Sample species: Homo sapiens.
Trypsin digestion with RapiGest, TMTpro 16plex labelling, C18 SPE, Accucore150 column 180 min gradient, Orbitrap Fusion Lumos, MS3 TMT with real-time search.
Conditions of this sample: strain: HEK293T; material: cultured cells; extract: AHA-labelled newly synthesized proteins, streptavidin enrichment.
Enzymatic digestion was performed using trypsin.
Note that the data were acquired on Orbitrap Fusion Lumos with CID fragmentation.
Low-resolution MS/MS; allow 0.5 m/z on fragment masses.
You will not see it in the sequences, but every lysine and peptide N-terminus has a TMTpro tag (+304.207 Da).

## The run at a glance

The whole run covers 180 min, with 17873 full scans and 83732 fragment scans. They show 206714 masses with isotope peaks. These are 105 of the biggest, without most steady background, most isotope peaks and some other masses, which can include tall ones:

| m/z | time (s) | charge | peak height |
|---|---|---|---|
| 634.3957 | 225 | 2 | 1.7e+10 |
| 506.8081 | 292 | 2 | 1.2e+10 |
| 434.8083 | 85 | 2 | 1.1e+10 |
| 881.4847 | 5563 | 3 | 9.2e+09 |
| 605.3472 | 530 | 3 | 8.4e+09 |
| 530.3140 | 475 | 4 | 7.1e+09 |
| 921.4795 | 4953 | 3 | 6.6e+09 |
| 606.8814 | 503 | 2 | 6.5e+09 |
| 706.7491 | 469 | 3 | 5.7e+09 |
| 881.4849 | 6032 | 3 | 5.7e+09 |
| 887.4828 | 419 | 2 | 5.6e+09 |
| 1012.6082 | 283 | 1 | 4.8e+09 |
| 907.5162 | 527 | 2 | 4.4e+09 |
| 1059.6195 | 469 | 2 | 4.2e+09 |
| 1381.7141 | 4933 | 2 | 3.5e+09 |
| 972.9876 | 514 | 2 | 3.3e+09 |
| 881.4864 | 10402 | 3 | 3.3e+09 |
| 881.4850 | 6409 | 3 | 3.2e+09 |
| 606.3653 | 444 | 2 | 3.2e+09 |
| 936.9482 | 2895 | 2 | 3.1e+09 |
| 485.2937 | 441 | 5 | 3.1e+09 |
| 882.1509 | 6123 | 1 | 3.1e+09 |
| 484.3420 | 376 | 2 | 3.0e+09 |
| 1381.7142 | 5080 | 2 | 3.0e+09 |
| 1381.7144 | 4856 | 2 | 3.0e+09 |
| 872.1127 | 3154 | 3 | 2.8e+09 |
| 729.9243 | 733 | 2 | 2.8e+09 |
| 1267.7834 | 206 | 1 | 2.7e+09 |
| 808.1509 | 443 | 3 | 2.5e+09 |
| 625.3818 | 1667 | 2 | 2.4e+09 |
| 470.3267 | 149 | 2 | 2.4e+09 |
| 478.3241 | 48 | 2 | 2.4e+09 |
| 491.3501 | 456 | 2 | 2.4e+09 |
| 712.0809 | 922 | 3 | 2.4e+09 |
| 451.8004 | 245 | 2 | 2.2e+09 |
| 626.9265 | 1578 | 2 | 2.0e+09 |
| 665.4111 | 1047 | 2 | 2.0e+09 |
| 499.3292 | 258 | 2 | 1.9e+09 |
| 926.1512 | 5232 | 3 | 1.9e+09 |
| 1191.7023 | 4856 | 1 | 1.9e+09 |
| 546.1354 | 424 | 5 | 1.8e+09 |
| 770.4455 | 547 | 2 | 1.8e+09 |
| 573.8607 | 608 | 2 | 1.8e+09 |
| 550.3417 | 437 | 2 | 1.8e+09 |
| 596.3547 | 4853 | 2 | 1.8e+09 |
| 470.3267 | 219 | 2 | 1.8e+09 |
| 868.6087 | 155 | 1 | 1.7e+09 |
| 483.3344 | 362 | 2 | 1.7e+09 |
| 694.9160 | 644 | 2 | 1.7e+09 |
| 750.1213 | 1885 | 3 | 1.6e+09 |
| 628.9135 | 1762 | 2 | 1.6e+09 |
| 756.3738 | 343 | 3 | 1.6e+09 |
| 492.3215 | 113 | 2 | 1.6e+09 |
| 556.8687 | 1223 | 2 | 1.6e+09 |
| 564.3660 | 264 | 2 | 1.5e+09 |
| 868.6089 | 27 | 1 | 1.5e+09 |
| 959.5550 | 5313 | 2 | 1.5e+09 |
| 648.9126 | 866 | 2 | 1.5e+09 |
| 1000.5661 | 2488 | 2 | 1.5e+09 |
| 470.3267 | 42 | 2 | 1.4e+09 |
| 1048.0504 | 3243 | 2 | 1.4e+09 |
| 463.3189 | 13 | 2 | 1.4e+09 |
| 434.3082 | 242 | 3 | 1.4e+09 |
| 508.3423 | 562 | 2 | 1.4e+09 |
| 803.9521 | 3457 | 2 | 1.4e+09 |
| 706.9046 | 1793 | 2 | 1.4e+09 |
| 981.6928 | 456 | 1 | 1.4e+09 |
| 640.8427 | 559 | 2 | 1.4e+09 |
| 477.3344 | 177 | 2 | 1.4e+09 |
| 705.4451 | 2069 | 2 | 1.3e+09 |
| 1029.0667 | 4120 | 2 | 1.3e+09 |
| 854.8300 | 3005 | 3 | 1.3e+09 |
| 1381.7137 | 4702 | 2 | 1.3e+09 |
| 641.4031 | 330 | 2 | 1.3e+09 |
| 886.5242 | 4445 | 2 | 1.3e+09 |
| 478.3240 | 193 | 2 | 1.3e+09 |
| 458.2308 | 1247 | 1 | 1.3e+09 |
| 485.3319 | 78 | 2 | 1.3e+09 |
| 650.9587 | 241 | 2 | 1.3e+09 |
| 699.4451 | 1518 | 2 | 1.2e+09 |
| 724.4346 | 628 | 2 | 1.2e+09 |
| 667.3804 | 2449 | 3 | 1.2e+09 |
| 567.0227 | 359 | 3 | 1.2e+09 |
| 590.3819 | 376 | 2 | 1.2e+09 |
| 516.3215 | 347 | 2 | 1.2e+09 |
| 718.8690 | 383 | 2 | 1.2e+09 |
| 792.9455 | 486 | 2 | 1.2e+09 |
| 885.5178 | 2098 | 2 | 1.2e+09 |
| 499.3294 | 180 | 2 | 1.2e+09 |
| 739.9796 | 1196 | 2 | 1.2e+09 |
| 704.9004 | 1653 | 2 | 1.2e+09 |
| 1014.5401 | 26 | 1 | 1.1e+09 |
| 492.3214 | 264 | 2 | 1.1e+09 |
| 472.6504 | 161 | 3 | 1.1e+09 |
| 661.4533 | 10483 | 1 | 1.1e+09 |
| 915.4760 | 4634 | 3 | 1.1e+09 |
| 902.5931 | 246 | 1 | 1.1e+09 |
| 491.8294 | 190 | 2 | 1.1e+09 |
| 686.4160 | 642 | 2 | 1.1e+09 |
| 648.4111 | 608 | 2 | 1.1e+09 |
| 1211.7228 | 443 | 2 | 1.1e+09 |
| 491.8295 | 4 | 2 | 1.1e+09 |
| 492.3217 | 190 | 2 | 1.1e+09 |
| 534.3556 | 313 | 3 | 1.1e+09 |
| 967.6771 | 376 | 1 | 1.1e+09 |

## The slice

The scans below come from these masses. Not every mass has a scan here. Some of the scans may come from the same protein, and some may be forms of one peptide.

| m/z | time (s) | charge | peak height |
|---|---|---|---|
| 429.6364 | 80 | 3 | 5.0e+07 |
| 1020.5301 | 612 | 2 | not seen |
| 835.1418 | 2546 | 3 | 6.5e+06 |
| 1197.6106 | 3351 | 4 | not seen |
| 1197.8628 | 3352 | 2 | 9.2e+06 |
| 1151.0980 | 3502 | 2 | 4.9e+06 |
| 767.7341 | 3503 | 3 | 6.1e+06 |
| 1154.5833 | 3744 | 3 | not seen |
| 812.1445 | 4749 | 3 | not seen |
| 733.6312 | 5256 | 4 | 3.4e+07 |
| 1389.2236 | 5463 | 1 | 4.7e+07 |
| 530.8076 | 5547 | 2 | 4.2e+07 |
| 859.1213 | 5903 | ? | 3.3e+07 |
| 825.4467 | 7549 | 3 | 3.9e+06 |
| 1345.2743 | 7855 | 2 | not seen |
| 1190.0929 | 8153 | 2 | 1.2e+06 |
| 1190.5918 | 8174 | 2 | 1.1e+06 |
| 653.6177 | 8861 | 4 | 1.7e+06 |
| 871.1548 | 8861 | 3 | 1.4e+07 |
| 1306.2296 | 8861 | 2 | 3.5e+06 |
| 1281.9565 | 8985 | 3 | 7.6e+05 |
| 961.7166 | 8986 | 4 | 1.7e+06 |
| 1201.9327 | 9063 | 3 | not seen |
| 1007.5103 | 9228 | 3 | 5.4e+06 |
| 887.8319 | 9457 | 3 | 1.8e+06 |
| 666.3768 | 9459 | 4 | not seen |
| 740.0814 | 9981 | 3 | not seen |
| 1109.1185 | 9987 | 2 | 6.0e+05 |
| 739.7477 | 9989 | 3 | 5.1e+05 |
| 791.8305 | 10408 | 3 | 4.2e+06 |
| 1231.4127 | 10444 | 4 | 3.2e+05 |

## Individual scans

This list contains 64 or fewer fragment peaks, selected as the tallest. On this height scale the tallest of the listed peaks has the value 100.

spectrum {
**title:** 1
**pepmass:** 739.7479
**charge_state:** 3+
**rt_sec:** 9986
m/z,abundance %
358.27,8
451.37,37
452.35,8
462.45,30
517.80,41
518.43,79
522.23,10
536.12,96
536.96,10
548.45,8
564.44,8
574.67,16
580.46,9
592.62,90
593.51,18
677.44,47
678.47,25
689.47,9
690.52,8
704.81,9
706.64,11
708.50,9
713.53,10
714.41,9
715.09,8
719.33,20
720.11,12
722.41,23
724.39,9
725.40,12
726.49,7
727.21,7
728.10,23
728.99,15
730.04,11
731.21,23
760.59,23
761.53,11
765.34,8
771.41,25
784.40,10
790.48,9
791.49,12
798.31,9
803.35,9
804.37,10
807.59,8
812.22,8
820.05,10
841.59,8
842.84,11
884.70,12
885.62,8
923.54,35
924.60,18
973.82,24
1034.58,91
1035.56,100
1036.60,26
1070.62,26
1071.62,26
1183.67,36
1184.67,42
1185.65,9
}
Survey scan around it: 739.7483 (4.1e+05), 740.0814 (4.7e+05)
Marked peaks:
- y4, 580.46
- y5 +P, 677.44
- y6 +L, 790.48
- y8 +PF, 1034.58
- y8^2, 517.80
- y9^2 +I, 574.67
- b4, 760.59
- b5 +Y, 923.54
- b5^2, 462.45
- b6 +F, 1070.62
- b7 +I, 1183.67
- b7^2, 592.62
- y5 iso1, 678.47
- b4 iso1, 761.53
- b5 iso1, 924.60
Assignment: NLIDYFIPFLPLEYR, confident
Protein: Torsin-1B (TOR1B, O14657) (or a close relative)

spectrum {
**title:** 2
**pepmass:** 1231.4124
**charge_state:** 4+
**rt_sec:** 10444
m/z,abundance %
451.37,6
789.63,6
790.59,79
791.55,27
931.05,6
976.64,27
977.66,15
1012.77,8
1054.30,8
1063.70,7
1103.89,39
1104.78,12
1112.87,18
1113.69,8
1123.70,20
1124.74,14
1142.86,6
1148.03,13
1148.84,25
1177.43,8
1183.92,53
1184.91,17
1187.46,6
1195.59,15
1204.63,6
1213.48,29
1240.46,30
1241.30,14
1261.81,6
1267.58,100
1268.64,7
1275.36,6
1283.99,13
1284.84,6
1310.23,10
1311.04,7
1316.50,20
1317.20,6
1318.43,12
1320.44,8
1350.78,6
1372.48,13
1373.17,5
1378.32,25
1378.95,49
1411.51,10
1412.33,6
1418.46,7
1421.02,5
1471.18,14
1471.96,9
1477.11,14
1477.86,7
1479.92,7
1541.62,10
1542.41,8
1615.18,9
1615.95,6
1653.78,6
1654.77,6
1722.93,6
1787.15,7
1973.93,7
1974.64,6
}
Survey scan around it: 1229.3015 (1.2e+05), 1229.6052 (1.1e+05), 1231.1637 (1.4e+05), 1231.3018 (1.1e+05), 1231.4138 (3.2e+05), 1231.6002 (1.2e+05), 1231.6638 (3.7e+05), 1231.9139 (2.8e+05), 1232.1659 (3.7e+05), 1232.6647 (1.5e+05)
Marked peaks:
- y1 +K, 451.37
- y4 +PEL, 790.59
- y5 +W, 976.64
- y6 +F, 1123.70
- y8 +NI, 1350.78
- y9 +E, 1479.92
- b16^2, 1063.70
- b18^2 +VA, 1148.84
- b19^2 +A, 1183.92
- b21^2 +LS, 1283.99
- b23^2 +SW, 1421.02
- b24^2 +L, 1477.11
- b25^2 +E, 1541.62
- b26^2 +F, 1615.18
- b29^2 +TLE, 1787.15
- b32^2 +NIF, 1973.93
- b21-H2O^2, 1275.36
- y4 iso1, 791.55
- y5 iso1, 977.66
- y6 iso1, 1124.74
Assignment: SLSLDSFLLN[Deamidated]HSLEYTVAALSSWLEFTLENIFWPELK, tentative or SLSLDSFLLNHSLEYTVAALSSWLEFTLENIFWPELK isolated at M+1, doubtful
Protein: Protein-S-isoprenylcysteine O-methyltransferase (ICMT, O60725)

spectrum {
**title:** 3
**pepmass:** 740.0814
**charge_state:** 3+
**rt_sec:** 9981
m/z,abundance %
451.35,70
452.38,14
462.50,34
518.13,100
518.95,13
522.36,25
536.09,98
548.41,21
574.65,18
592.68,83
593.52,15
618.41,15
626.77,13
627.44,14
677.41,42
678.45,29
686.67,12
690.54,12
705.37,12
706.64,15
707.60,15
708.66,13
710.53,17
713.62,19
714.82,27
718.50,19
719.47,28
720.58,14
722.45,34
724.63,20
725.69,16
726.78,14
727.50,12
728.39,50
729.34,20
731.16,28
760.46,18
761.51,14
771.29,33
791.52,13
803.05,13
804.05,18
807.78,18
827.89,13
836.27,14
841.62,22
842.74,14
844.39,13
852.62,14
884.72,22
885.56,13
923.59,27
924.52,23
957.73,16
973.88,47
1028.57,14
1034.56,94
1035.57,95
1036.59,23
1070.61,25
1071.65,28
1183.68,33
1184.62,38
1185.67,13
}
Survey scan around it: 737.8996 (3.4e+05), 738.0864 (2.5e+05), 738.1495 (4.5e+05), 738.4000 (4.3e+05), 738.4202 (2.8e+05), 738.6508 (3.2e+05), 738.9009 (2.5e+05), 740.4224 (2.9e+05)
Marked peaks:
- y5, 677.41
- y8 +PFL, 1034.56
- y8^2, 518.13
- y9^2 +I, 574.65
- b4, 760.46
- b5 +Y, 923.59
- b6 +F, 1070.61
- b7 +I, 1183.68
- b7^2, 592.68
- b10^2 +PFL, 771.29
- b3-H2O, 627.44
Assignment: NLIDYFIPFLPLEYR isolated at M+1, tentative or N[Deamidated]LIDYFIPFLPLEYR, doubtful
Protein: Torsin-1B (TOR1B, O14657) (or a close relative), if the peptide is right

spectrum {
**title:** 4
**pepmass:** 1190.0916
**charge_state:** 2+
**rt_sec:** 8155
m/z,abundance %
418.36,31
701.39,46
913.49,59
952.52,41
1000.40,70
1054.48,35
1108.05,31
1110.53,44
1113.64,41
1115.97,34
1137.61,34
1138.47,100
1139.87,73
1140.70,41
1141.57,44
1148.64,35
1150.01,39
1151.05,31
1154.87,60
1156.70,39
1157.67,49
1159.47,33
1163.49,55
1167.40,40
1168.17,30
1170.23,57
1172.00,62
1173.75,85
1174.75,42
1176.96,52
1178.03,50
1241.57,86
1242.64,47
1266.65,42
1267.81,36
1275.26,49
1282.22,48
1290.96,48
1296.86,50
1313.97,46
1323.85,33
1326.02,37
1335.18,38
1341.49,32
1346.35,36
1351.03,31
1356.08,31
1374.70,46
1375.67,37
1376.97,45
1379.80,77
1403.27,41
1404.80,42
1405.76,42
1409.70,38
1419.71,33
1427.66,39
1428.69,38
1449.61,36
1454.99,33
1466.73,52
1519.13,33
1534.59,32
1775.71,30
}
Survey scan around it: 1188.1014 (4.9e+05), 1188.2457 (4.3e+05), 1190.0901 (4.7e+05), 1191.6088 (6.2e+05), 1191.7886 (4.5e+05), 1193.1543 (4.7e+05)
Marked peaks:
- y5, 701.39
- y7 +PD, 913.49
- y8 +S, 1000.40
- y9 +L, 1113.64
- y11 +GA, 1241.57
- y12 +W, 1427.66
- y15 +SNF, 1775.71
- b1 +L, 418.36
- b5, 952.52
- b6 +W, 1138.47
- b8 +GA, 1266.65
- b9 +L, 1379.80
- b10 +S, 1466.73
- y11 iso1, 1242.64
- b8 iso1, 1267.81
- y12 iso1, 1428.69
Assignment: LWSNFWGALSPDEYYAR, confident
Protein: Multifunctional procollagen lysine hydroxylase and glycosyltransferase LH3 (PLOD3, O60568)

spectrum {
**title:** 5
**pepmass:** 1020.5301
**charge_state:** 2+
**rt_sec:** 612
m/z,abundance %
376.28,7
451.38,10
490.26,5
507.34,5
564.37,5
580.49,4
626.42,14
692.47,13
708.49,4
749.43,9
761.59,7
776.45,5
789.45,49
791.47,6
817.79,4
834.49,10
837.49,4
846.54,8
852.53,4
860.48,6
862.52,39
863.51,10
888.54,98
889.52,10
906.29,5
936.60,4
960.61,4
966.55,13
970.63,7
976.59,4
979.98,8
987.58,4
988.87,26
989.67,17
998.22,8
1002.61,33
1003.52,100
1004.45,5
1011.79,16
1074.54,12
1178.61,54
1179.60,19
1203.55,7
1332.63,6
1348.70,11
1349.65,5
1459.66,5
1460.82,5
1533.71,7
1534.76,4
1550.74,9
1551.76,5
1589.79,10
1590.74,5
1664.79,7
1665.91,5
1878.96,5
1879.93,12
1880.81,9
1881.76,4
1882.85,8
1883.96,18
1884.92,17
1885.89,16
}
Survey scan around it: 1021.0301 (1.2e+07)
Marked peaks:
- y1 +K, 451.38
- y2 +E, 580.49
- y3 +Q, 708.49
- y4 +E, 837.49
- y5 +E, 966.55
- y7 +PD, 1178.61
- y9 +GL, 1348.70
- y11 +GQ, 1533.71
- y12 +M, 1664.79
- b1 +A, 376.28
- b2 +M, 507.34
- b3 +G, 564.37
- b4 +Q, 692.47
- b5 +G, 749.43
- b6 +L, 862.52
- b8 +PD, 1074.54
- b9 +E, 1203.55
- b10 +E, 1332.63
- b12 +QE, 1589.79
- b2-NH3, 490.26
- a6, 834.49
- precursor-H2O^2, 1011.79
- b6 iso1, 863.51
- y7 iso1, 1179.60
- y9 iso1, 1349.65
- y11 iso1, 1534.76
- b12 iso1, 1590.74
- y12 iso1, 1665.91
Assignment: AMGQGLPDEEQEK, confident
Protein: Ribosomal biogenesis protein LAS1L (LAS1L, Q9Y4W2)

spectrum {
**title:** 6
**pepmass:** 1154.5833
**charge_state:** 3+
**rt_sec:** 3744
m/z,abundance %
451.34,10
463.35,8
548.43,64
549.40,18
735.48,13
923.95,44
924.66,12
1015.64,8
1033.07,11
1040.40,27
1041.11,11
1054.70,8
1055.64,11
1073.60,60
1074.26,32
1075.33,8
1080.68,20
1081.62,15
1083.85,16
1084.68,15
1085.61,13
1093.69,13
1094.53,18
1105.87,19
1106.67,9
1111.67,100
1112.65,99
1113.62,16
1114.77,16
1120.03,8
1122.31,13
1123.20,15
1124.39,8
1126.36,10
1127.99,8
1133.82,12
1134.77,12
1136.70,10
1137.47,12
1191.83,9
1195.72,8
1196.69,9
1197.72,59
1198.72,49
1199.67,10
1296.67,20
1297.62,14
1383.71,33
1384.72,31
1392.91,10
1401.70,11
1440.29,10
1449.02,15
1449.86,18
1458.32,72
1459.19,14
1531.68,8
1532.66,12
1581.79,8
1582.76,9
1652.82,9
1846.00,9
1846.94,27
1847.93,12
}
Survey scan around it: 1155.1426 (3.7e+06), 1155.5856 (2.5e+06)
Marked peaks:
- y1 +K, 451.34
- y2 +P, 548.43
- y7, 1093.69
- y18^2, 1040.40
- y21^2 +DTS, 1191.83
- b7, 1080.68
- b8 +D, 1195.72
- b9 +T, 1296.67
- b10 +S, 1383.71
- b12 +PT, 1581.79
- b20^2, 1134.77
- y19^2 or b19^2, 1083.85
- y2 iso1, 549.40
- b7 iso1, 1081.62
- b9 iso1, 1297.62
- b10 iso1, 1384.72
- b12 iso1, 1582.76
Assignment: VVDESFVDTSPTGPSSADATTSSEELPK, fairly confident
Protein: DNA-directed RNA polymerase III subunit RPC8 (POLR3H, Q9Y535)

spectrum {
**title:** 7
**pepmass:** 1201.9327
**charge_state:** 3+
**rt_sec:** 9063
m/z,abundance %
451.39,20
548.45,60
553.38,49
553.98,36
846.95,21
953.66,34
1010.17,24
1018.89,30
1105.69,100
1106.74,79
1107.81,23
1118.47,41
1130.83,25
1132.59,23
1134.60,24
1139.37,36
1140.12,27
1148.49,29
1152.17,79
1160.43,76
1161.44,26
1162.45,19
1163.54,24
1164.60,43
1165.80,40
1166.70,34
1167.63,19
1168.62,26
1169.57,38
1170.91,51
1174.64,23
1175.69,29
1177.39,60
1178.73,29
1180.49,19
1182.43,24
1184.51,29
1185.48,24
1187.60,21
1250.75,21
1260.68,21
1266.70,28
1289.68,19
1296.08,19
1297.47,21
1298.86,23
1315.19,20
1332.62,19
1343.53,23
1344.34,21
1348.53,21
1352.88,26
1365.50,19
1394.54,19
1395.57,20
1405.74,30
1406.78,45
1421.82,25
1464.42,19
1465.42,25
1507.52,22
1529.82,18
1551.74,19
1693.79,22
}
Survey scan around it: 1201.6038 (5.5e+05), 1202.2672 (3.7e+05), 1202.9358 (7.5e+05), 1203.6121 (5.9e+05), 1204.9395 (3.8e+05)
Marked peaks:
- y1 +K, 451.39
- y2 +P, 548.45
- y7, 1105.69
- y7^2, 553.38
- y9 +DQ, 1348.53
- y10 +G, 1405.74
- y17^2, 1163.54
- b8, 1164.60
- b15^2, 1018.89
- b20^2, 1298.86
- b23^2 +PFS, 1464.42
- b9-H2O, 1260.68
- b18-H2O^2, 1177.39
- b20-H2O^2, 1289.68
- y11-NH3 or a11, 1551.74
- y7 iso1, 1106.74
- b8 iso1, 1165.80
Assignment: VNATMEDVNDWLTELYGDQPPFSEPK, fairly confident
Protein: Ubiquitin conjugation factor E4 B (UBE4B, O95155)

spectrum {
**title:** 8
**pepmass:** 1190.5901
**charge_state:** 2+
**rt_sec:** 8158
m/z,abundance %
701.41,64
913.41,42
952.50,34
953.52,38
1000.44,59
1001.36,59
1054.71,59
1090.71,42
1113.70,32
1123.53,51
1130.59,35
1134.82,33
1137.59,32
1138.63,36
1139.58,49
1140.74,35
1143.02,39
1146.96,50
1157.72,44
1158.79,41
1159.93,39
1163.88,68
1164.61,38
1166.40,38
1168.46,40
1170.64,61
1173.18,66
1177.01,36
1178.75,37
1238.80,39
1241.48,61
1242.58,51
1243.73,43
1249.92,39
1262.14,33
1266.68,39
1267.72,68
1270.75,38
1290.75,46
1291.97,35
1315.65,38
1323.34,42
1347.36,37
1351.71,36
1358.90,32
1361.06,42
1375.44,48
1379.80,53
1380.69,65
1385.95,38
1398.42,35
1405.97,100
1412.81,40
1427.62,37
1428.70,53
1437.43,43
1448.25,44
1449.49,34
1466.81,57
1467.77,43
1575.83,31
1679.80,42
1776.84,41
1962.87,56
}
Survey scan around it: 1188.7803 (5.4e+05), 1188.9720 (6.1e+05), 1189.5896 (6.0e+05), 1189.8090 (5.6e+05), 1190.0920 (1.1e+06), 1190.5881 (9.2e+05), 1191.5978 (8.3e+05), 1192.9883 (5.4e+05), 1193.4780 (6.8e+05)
Against scan 4, the neutral mass is about 1.00 Da heavier. The peaks in common include that scan's y5, y7, y8, y9, y11 and y12.
Marked peaks:
- y5, 701.41
- y7 +PD, 913.41
- y8 +S, 1000.44
- y9 +L, 1113.70
- y11 +GA, 1241.48
- y12 +W, 1427.62
- y15 +SN[Deamidated]F, 1776.84
- y16 +W, 1962.87
- b5, 953.52
- b6 +W, 1139.58
- b8 +GA, 1267.72
- b9 +L, 1380.69
- b12 +SPD, 1679.80
- b6 iso1, 1140.74
- y11 iso1, 1242.58
Assignment: LWSN[Deamidated]FWGALSPDEYYAR, leaning or LWSNFWGALSPDEYYAR isolated at M+1, doubtful
Protein: Multifunctional procollagen lysine hydroxylase and glycosyltransferase LH3 (PLOD3, O60568)

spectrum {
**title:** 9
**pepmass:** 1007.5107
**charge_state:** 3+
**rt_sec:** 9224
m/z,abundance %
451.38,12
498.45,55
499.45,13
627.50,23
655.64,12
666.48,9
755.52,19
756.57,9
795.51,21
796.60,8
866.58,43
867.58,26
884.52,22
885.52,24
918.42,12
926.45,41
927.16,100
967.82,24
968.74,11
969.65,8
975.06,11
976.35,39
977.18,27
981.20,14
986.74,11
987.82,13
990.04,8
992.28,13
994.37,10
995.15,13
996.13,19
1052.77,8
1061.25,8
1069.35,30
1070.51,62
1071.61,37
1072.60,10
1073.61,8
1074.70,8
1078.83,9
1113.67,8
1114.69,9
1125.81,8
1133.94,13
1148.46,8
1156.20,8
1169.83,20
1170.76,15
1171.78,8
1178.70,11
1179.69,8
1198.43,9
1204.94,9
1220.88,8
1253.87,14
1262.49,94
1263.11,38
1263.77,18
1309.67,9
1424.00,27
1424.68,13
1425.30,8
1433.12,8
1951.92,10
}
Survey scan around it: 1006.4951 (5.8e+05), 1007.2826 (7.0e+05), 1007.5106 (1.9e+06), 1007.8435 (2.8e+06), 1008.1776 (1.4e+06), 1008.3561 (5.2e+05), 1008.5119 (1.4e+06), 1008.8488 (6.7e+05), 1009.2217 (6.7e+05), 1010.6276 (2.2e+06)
Marked peaks:
- y4, 498.45
- y5 +E, 627.50
- y6 +Q, 755.52
- y7 +E, 884.52
- y8 +W, 1070.51
- y18^2, 1113.67
- b3 +DFV, 666.48
- b4 +E, 795.51
- b5 +A, 866.58
- b8 +PSQ, 1178.70
- b9 +M, 1309.67
- b9^2, 655.64
- b13^2, 926.45
- b14^2 +V, 976.35
- b16^2 +WE, 1133.94
- b18^2 +QE, 1262.49
- b21^2 +PLL, 1424.00
- b15^2 or y17-H2O^2, 1069.35
- y9 or y19-NH3^2, 1169.83
- y4 iso1, 499.45
- y6 iso1, 756.57
- b4 iso1, 796.60
- y8 iso1, 1071.61
- b8 iso1, 1179.69
Assignment: DFVEAPSQMLENWVWEQEPLLR, confident
Protein: Thimet oligopeptidase (THOP1, P52888)

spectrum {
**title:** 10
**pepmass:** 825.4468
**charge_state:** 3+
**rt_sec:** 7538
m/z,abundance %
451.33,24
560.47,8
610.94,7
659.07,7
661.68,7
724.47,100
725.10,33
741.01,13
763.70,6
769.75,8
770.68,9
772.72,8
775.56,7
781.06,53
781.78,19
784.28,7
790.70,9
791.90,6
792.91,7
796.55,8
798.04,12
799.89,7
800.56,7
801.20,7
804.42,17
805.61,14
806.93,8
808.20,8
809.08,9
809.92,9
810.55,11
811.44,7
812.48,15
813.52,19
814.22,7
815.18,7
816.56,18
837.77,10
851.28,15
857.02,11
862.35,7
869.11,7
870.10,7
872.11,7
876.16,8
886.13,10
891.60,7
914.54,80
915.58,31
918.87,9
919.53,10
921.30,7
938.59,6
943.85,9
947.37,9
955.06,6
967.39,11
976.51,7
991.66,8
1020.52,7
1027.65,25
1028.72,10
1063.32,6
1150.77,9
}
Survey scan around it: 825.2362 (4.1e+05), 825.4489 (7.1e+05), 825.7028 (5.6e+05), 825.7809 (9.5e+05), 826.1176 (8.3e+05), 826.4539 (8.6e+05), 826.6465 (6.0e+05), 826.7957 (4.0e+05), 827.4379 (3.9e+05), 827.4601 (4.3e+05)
Marked peaks:
- y8, 914.54
- y9 +I, 1027.65
- b6, 891.60
- b7 +E, 1020.52
- b11^2, 724.47
- b12^2 +I, 781.06
- b15^2 +PDI, 943.85
- b19^2, 1150.77
- y8 iso1, 915.58
- y9 iso1, 1028.72
Assignment: ELTEGGEVTNLIPDIATELR, tentative
Protein: DNA helicase MCM8 (MCM8, Q9UJA3), if the peptide is right

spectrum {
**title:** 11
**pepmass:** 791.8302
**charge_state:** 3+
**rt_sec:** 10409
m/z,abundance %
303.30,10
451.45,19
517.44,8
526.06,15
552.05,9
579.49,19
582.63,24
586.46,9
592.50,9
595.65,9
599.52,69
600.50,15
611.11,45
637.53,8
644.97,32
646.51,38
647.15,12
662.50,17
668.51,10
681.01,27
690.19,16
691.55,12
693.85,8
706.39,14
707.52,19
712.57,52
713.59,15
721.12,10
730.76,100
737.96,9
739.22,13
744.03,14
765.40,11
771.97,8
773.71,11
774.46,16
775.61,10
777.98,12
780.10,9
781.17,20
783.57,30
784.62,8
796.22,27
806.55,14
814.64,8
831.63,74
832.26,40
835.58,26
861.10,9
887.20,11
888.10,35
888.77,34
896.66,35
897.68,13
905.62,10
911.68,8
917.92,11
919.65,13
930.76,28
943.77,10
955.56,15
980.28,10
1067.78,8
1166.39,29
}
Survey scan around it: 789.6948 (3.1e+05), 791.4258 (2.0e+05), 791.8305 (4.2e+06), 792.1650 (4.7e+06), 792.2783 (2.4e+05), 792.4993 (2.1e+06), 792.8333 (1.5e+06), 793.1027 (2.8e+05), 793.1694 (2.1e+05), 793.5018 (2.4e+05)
Marked peaks:
- y5, 599.52
- y6 +L, 712.57
- y7 +A, 783.57
- y8 +L, 896.66
- y13^2, 662.50
- b9^2, 611.11
- b10^2 +A, 646.51
- b11^2 +S, 690.19
- b13^2 +VL, 796.22
- b14^2 +A, 831.63
- b15^2 +L, 888.10
- b6-H2O, 919.65
- b10-H2O^2, 637.53
- b11-H2O^2, 681.01
- b12-H2O^2, 730.76
- y6 iso1, 713.59
- y7 iso1, 784.62
- y8 iso1, 897.68
Assignment: LSLATFLLGASVLALPLLTR, fairly confident
Protein: Protein-S-isoprenylcysteine O-methyltransferase (ICMT, O60725)

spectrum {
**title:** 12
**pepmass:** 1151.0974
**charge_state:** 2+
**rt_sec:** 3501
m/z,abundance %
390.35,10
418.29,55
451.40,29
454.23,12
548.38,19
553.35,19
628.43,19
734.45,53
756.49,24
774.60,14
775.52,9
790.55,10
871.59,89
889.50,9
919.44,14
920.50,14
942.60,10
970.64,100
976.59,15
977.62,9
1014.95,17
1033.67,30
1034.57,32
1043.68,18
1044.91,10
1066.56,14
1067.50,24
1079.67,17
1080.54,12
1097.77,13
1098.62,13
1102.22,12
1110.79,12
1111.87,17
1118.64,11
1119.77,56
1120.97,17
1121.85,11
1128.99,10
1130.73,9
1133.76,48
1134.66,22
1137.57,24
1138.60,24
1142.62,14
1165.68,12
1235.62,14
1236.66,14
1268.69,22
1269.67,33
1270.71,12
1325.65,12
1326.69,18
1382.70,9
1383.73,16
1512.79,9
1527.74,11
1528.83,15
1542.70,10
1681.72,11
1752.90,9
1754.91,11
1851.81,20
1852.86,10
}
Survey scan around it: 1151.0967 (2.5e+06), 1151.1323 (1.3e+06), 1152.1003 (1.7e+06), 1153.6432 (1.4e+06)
Marked peaks:
- y1 +K, 451.40
- y6, 976.59
- y7 +G, 1033.67
- y9 +AM, 1235.62
- y10 +F, 1382.70
- y11^2 +E, 756.49
- b2 +EN, 548.38
- b4 +IE, 790.55
- b5 +E, 919.44
- b6 +F, 1066.56
- b7 +A, 1137.57
- b8 +M, 1268.69
- b9 +G, 1325.65
- y6 iso1, 977.62
Assignment: ENIEEFAMGPEEAVK, confident
Protein: Armadillo repeat-containing protein 6 (ARMC6, Q6NXE6)

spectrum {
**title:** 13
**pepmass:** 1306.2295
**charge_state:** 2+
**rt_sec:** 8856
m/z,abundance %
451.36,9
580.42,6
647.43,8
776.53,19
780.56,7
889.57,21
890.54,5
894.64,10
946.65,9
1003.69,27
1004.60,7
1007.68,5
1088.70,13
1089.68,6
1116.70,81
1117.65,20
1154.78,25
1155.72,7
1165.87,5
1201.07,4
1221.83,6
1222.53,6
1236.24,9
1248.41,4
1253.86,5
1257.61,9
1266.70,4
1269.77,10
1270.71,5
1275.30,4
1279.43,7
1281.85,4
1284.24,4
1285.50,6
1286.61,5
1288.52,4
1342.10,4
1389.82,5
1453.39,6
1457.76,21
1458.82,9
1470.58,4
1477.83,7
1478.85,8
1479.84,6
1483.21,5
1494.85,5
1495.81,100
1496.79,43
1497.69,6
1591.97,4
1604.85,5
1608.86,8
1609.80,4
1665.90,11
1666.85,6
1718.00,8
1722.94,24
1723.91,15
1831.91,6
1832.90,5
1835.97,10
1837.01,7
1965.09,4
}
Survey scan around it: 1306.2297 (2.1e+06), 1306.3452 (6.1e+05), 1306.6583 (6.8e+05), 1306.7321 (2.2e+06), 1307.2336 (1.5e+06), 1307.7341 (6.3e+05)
Marked peaks:
- y1 +K, 451.36
- y2 +E, 580.42
- y4 +SL, 780.56
- y5 +N, 894.64
- y6 +L, 1007.68
- y7 +F, 1154.78
- y8 +D, 1269.77
- y10 +PE, 1495.81
- y11 +L, 1608.86
- y12 +G, 1665.90
- y13 +G, 1722.94
- y14 +L, 1835.97
- y15 +E, 1965.09
- b3 +TLQ, 647.43
- b4 +E, 776.53
- b5 +L, 889.57
- b6 +G, 946.65
- b7 +G, 1003.69
- b8 +L, 1116.70
- b11 +PED, 1457.76
- b12 +F, 1604.85
- b13 +L, 1718.00
- b14 +N, 1831.91
- y10-H2O, 1477.83
- y10-NH3, 1478.85
- y11-NH3, 1591.97
- a8, 1088.70
- b5 iso1, 890.54
- b7 iso1, 1004.60
- b8 iso1, 1117.65
- y7 iso1, 1155.72
- y8 iso1, 1270.71
- b11 iso1, 1458.82
- y10-NH3 iso1, 1479.84
- y10 iso1, 1496.79
- y11 iso1, 1609.80
- y12 iso1, 1666.85
- y13 iso1, 1723.91
- b14 iso1, 1832.90
- y14 iso1, 1837.01
Assignment: TLQELGGLPEDFLNSLEK, confident
Protein: Thimet oligopeptidase (THOP1, P52888)

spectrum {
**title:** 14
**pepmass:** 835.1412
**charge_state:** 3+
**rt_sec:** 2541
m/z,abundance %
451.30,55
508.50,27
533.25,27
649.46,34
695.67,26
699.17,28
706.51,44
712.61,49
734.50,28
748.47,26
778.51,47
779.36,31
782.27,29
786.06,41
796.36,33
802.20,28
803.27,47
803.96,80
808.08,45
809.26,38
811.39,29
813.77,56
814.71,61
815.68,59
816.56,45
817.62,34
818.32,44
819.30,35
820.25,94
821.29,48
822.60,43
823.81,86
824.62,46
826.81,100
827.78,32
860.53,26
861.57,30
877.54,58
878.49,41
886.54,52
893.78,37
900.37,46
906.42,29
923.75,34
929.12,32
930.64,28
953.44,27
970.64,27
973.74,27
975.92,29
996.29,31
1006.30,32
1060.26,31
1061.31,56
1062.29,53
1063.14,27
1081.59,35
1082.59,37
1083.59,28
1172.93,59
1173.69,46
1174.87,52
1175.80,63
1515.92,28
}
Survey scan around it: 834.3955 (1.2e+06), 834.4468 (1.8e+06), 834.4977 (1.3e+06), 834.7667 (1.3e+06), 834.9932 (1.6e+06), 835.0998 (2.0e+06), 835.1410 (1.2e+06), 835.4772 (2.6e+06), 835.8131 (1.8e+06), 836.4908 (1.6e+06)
Marked peaks:
- y1 +K, 451.30
- y3 +PT, 649.46
- y4 +G, 706.51
- y5 +N, 820.25
- y6 +G, 877.54
- b7, 1081.59
- b12^2, 813.77
- y6-NH3, 860.53
- b4-H2O, 734.50
- b10^2 or y17^3, 695.67
- y5 iso1, 821.29
- y6 iso1, 878.49
Assignment: NVAYDTLPIVVHGNGPTK, fairly confident
Protein: Multifunctional procollagen lysine hydroxylase and glycosyltransferase LH3 (PLOD3, O60568)

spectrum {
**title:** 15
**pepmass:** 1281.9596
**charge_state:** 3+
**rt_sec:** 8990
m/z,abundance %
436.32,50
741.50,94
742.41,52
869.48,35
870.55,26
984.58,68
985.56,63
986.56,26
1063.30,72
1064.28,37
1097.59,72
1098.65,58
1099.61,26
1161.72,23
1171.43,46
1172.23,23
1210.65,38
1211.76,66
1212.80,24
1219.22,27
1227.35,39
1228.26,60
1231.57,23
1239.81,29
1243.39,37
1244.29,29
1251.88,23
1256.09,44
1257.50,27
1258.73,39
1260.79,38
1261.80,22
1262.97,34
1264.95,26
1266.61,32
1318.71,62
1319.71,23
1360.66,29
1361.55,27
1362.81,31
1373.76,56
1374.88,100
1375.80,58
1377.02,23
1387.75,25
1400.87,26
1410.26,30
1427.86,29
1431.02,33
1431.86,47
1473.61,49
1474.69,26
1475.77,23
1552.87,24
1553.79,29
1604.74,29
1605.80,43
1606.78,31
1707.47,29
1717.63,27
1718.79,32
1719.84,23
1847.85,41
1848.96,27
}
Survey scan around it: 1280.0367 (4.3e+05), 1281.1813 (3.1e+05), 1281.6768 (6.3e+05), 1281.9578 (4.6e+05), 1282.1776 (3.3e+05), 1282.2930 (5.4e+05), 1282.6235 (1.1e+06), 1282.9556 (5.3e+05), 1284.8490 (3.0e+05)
Marked peaks:
- y6, 741.50
- y7 +Q, 869.48
- y8 +D, 984.58
- y9 +L, 1097.59
- y10 +L, 1210.65
- y11 +Y, 1373.76
- y13 +TM, 1605.80
- b1 +M, 436.32
- b7, 1063.30
- b9 +PA, 1231.57
- b10 +E, 1360.66
- b11 +L, 1473.61
- b12 +M, 1604.74
- b13 +L, 1717.63
- b22^2, 1431.02
- b18-H2O^2, 1161.72
- y6 iso1, 742.41
- y9 iso1, 1098.65
- b10 iso1, 1361.55
- b11 iso1, 1474.69
- y13 iso1, 1606.78
- b13 iso1, 1718.79
Assignment: MPGQTEDPAELMLENYDTMYLLDQPVLEQR, fairly confident
Protein: Ribosomal biogenesis protein LAS1L (LAS1L, Q9Y4W2)

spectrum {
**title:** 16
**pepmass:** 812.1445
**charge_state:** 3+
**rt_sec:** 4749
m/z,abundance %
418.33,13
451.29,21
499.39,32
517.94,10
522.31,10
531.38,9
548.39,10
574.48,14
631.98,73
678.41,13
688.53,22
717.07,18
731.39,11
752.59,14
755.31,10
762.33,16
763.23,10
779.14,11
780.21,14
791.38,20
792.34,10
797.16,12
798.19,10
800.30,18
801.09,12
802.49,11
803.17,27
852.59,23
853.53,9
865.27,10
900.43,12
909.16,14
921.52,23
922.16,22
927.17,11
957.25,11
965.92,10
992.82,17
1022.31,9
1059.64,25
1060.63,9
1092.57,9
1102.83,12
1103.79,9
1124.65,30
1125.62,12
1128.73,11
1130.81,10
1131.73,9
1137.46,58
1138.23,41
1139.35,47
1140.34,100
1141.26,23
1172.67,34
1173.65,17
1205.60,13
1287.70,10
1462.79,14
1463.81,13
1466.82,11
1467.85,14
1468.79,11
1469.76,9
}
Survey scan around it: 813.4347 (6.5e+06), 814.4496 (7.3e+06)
Marked peaks:
- y6, 731.39
- y7 +A, 802.49
- y10 +GAE, 1059.64
- y11 +L, 1172.67
- y12 +D, 1287.70
- b3 +SKP, 921.52
- b4^2 +I, 517.94
- b5^2 +L, 574.48
- b6^2 +D, 631.98
- b7^2 +L, 688.53
- b8^2 +G, 717.07
- b9^2 +A, 752.59
- b11^2 +EA, 852.59
- b12^2 +L, 909.16
- b13^2 +I, 965.92
- y16^2 or b14-H2O^2, 1022.31
- b16^2 or b5-NH3, 1130.81
- y10 iso1, 1060.63
- y11 iso1, 1173.65
Assignment: SKPILDLGAEALIMQAR, confident
Protein: Armadillo repeat-containing protein 6 (ARMC6, Q6NXE6)

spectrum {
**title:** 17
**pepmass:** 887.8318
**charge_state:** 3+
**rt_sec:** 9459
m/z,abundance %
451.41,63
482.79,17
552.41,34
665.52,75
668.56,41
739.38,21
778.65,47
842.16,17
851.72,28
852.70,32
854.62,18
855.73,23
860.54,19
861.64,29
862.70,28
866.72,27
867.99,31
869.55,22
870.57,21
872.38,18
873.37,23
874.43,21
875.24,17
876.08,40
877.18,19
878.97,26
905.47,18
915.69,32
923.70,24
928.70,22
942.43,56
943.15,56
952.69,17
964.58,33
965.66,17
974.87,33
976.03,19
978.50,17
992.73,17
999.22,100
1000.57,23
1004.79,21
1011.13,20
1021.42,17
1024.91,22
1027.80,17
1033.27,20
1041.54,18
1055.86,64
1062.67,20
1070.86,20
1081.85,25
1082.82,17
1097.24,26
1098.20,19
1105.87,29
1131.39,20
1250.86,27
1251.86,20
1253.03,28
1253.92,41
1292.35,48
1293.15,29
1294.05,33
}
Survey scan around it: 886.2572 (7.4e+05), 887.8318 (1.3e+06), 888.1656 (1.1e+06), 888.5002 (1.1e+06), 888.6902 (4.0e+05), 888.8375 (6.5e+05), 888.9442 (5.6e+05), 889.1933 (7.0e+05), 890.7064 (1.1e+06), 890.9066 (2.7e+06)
Marked peaks:
- y1 +K, 451.41
- y2 +T, 552.41
- y3 +L, 665.52
- y4 +I, 778.65
- y5 +H, 915.69
- y6 +F, 1062.67
- b5, 852.70
- b6 +A, 923.70
- b14^2, 942.43
- b15^2 +I, 999.22
- b16^2 +L, 1055.86
- b17-H2O^2, 1097.24
- b3 or b10-H2O^2, 668.56
Assignment: SYLALATETVDMFHILTK, confident
Protein: Ubiquitin conjugation factor E4 B (UBE4B, O95155)

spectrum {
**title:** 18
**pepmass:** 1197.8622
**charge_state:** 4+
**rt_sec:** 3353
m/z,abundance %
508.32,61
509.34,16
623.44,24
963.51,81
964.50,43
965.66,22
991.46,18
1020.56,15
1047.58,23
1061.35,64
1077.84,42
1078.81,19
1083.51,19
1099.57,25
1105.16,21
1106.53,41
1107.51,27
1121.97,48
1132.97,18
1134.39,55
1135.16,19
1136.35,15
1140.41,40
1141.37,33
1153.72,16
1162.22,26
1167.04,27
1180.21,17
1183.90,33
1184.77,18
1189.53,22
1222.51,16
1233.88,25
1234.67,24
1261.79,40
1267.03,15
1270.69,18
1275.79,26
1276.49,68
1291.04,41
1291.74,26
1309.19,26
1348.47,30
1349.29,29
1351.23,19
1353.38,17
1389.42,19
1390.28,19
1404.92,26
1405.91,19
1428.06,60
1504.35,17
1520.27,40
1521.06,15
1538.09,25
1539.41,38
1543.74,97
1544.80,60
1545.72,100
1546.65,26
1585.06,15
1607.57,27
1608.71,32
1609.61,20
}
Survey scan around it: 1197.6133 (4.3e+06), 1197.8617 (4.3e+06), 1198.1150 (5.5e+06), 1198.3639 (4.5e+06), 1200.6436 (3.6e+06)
Marked peaks:
- y2 +GK, 508.32
- y3 +D, 623.44
- y6 +PQD, 963.51
- y8 +PE, 1189.53
- y15^2, 1162.22
- y20^3, 1061.35
- y25^3, 1267.03
- b6, 991.46
- b7 +D, 1106.53
- b11, 1607.57
- b12^2 +K, 1020.56
- b15^2 +N[Deamidated]IV, 1183.90
- b16^2 +V, 1233.88
- b17^2 +D, 1291.04
- b18^2 +D, 1348.47
- b21^2 +ITE, 1520.27
- b27^3, 1351.23
- b29^3 +DD, 1428.06
- y2 iso1, 509.34
- y6 iso1, 964.50
- b7 iso1, 1107.51
- b11 iso1, 1608.71
Assignment: EGIEEEDQEEDKN[Deamidated]IVVDDITEQKPEPQDDGK, tentative or EGIEEEDQEEDKNIVVDDITEQ[Deamidated]KPEPQDDGK, doubtful or EGIEEEDQ[Deamidated]EEDKNIVVDDITEQKPEPQDDGK, doubtful or EGIEEEDQEEDKNIVVDDITEQKPEPQDDGK isolated at M+1, doubtful
Protein: Ribosomal biogenesis protein LAS1L (LAS1L, Q9Y4W2)

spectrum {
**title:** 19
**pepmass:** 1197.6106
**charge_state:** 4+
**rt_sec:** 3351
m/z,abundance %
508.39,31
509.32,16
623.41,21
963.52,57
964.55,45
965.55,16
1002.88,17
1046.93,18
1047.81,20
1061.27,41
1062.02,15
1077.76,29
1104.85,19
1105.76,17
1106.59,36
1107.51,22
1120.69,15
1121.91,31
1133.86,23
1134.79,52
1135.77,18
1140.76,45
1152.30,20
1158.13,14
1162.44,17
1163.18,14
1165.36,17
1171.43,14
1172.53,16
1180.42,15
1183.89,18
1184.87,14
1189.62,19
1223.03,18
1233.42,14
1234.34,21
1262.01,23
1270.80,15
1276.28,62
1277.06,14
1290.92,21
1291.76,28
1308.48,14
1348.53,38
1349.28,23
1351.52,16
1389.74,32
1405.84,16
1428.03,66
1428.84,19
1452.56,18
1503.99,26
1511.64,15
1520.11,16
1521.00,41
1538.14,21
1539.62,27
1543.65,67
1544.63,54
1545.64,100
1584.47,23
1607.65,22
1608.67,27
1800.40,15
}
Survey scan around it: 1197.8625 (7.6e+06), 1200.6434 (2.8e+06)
Marked peaks:
- y2 +GK, 508.39
- y3 +D, 623.41
- y6 +PQD, 963.52
- y8 +PE, 1189.62
- y14^2, 1104.85
- y15^2 +D, 1162.44
- y20^3, 1061.27
- b7, 1106.59
- b11, 1607.65
- b13^2 +KN, 1077.76
- b15^2 +IV, 1183.89
- b16^2 +V, 1233.42
- b17^2 +D, 1290.92
- b18^2 +D, 1348.53
- b21^2 +ITE, 1520.11
- b23^2 +QK, 1800.40
- y8-NH3, 1172.53
- b7 iso1, 1107.51
- b11 iso1, 1608.67
Assignment: EGIEEEDQEEDKNIVVDDITEQKPEPQDDGK, confident
Protein: Ribosomal biogenesis protein LAS1L (LAS1L, Q9Y4W2)

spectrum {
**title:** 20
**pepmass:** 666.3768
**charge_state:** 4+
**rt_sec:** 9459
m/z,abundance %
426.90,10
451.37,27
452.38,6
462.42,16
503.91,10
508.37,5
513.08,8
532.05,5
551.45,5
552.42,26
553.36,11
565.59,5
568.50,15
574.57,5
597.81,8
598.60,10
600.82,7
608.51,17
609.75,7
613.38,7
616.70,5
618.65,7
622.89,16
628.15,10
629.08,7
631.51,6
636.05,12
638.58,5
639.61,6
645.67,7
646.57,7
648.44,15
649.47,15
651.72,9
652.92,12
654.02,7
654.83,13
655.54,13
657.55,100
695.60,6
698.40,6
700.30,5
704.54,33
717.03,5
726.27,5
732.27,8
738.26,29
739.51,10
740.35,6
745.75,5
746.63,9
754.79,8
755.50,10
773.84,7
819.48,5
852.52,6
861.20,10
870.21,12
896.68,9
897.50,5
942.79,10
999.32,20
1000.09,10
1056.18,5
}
Marked peaks:
- y1 +K, 451.37
- y2 +T, 552.42
- y9^2, 704.54
- y11^2 +ET, 819.48
- y12^2 +T, 870.21
- b5, 852.52
- b9^2, 628.15
- b14^2, 942.79
- b15^2 +I, 999.32
- y3-NH3, 648.44
- y1 iso1, 452.38
- y2 iso1, 553.36
Assignment: SYLALATETVDMFHILTK isolated at M+1, confident
Protein: Ubiquitin conjugation factor E4 B (UBE4B, O95155)

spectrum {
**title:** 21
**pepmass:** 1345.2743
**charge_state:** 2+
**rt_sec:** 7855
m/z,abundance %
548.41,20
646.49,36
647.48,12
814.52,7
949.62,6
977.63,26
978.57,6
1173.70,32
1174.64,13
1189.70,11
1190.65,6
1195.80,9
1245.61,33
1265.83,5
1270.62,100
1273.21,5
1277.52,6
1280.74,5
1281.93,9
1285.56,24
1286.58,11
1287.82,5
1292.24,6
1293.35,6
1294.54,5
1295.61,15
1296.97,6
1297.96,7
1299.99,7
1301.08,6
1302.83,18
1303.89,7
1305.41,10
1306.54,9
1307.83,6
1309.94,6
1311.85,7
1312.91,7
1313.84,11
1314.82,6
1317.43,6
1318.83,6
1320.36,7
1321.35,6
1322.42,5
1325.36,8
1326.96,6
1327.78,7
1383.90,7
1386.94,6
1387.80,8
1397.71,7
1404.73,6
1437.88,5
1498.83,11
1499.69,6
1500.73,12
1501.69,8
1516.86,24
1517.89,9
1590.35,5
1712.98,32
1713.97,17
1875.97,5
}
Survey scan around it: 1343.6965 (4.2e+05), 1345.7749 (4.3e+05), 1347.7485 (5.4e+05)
Marked peaks:
- y2 +PK, 548.41
- y3 +V, 647.48
- y8, 1173.70
- y10 +TL, 1387.80
- y11 +I, 1500.73
- y13 +PD, 1712.98
- y14 +Y, 1875.97
- b3 +ILD, 646.49
- b5 +PA, 814.52
- b6 +Y, 977.63
- b8 +PD, 1189.70
- b9 +I, 1302.83
- b11 +TL, 1516.86
- b11-H2O, 1498.83
- a6, 949.62
- b6 iso1, 978.57
- y8 iso1, 1174.64
- b8 iso1, 1190.65
- b9 iso1, 1303.89
- b11-H2O iso1, 1499.69
- y11 iso1, 1501.69
- b11 iso1, 1517.89
- y13 iso1, 1713.97
Assignment: ILDPAYPDITLPLNSDVPK, fairly confident
Protein: Ubiquitin conjugation factor E4 B (UBE4B, O95155)

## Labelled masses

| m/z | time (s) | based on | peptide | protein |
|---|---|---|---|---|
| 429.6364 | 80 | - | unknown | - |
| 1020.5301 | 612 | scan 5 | AMGQGLPDEEQEK | LAS1L |
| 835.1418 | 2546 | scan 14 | NVAYDTLPIVVHGNGPTK | PLOD3 |
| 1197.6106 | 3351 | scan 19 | EGIEEEDQEEDKNIVVDDITEQKPEPQDDGK | LAS1L |
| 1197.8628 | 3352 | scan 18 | EGIEEEDQEEDKN[Deamidated]IVVDDITEQKPEPQDDGK (modification uncertain) | LAS1L |
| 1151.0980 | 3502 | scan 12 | ENIEEFAMGPEEAVK | ARMC6 |
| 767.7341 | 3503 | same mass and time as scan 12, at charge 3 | ENIEEFAMGPEEAVK | ARMC6 |
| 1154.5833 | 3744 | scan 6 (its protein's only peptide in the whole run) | VVDESFVDTSPTGPSSADATTSSEELPK | POLR3H (rests on one peptide) |
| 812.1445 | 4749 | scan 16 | SKPILDLGAEALIMQAR | ARMC6 |
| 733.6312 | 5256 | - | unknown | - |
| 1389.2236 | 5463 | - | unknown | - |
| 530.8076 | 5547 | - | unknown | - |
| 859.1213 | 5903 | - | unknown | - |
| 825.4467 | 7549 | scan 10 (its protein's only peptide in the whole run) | ELTEGGEVTNLIPDIATELR (uncertain) | MCM8, if the peptide is right (rests on one peptide) |
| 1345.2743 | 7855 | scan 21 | ILDPAYPDITLPLNSDVPK | UBE4B |
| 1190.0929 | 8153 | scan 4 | LWSNFWGALSPDEYYAR | PLOD3 |
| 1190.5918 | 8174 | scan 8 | LWSN[Deamidated]FWGALSPDEYYAR (uncertain) | PLOD3 |
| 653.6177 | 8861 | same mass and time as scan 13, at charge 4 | TLQELGGLPEDFLNSLEK | THOP1 |
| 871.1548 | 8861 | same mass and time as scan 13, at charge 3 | TLQELGGLPEDFLNSLEK | THOP1 |
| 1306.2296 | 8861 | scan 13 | TLQELGGLPEDFLNSLEK | THOP1 |
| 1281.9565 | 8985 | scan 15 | MPGQTEDPAELMLENYDTMYLLDQPVLEQR | LAS1L |
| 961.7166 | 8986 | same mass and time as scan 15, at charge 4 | MPGQTEDPAELMLENYDTMYLLDQPVLEQR | LAS1L |
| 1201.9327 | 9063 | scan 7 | VNATMEDVNDWLTELYGDQPPFSEPK | UBE4B |
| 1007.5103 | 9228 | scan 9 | DFVEAPSQMLENWVWEQEPLLR | THOP1 |
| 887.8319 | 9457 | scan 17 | SYLALATETVDMFHILTK | UBE4B |
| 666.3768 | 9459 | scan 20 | SYLALATETVDMFHILTK isolated at M+1 | UBE4B |
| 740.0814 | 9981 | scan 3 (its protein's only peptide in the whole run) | NLIDYFIPFLPLEYR isolated at M+1 (only a guess) | TOR1B (or a close relative), if the peptide is right (rests on one peptide) |
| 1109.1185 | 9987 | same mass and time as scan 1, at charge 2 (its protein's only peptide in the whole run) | NLIDYFIPFLPLEYR | TOR1B (or a close relative) (rests on one peptide) |
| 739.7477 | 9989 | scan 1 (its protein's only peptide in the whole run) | NLIDYFIPFLPLEYR | TOR1B (or a close relative) (rests on one peptide) |
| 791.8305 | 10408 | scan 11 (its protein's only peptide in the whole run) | LSLATFLLGASVLALPLLTR | ICMT (rests on one peptide) |
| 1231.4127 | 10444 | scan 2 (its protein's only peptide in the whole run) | SLSLDSFLLN[Deamidated]HSLEYTVAALSSWLEFTLENIFWPELK (uncertain) | ICMT (rests on one peptide) |

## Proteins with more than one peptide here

- Scans 2 and 11: 2 peptides of Protein-S-isoprenylcysteine O-methyltransferase (ICMT, O60725). These scans cover residues 16-35 and 118-154 of its 284 residues.
- Scans 4, 8 and 14: 2 peptides of Multifunctional procollagen lysine hydroxylase and glycosyltransferase LH3 (PLOD3, O60568). These scans cover residues 242-259 and 424-440 of its 738 residues.
- Scans 5, 15, 18 and 19: 3 peptides of Ribosomal biogenesis protein LAS1L (LAS1L, Q9Y4W2). These scans cover residues 204-234, 487-499 and 655-684 of its 734 residues.
- Scans 7, 17, 20 and 21: 3 peptides of Ubiquitin conjugation factor E4 B (UBE4B, O95155). These scans cover residues 727-752, 857-875 and 1085-1102 of its 1302 residues.
- Scans 9 and 13: 2 peptides of Thimet oligopeptidase (THOP1, P52888). These scans cover residues 192-209 and 499-520 of its 689 residues.
- Scans 12 and 16: 2 peptides of Armadillo repeat-containing protein 6 (ARMC6, Q6NXE6). These scans cover residues 42-56 and 449-465 of its 501 residues.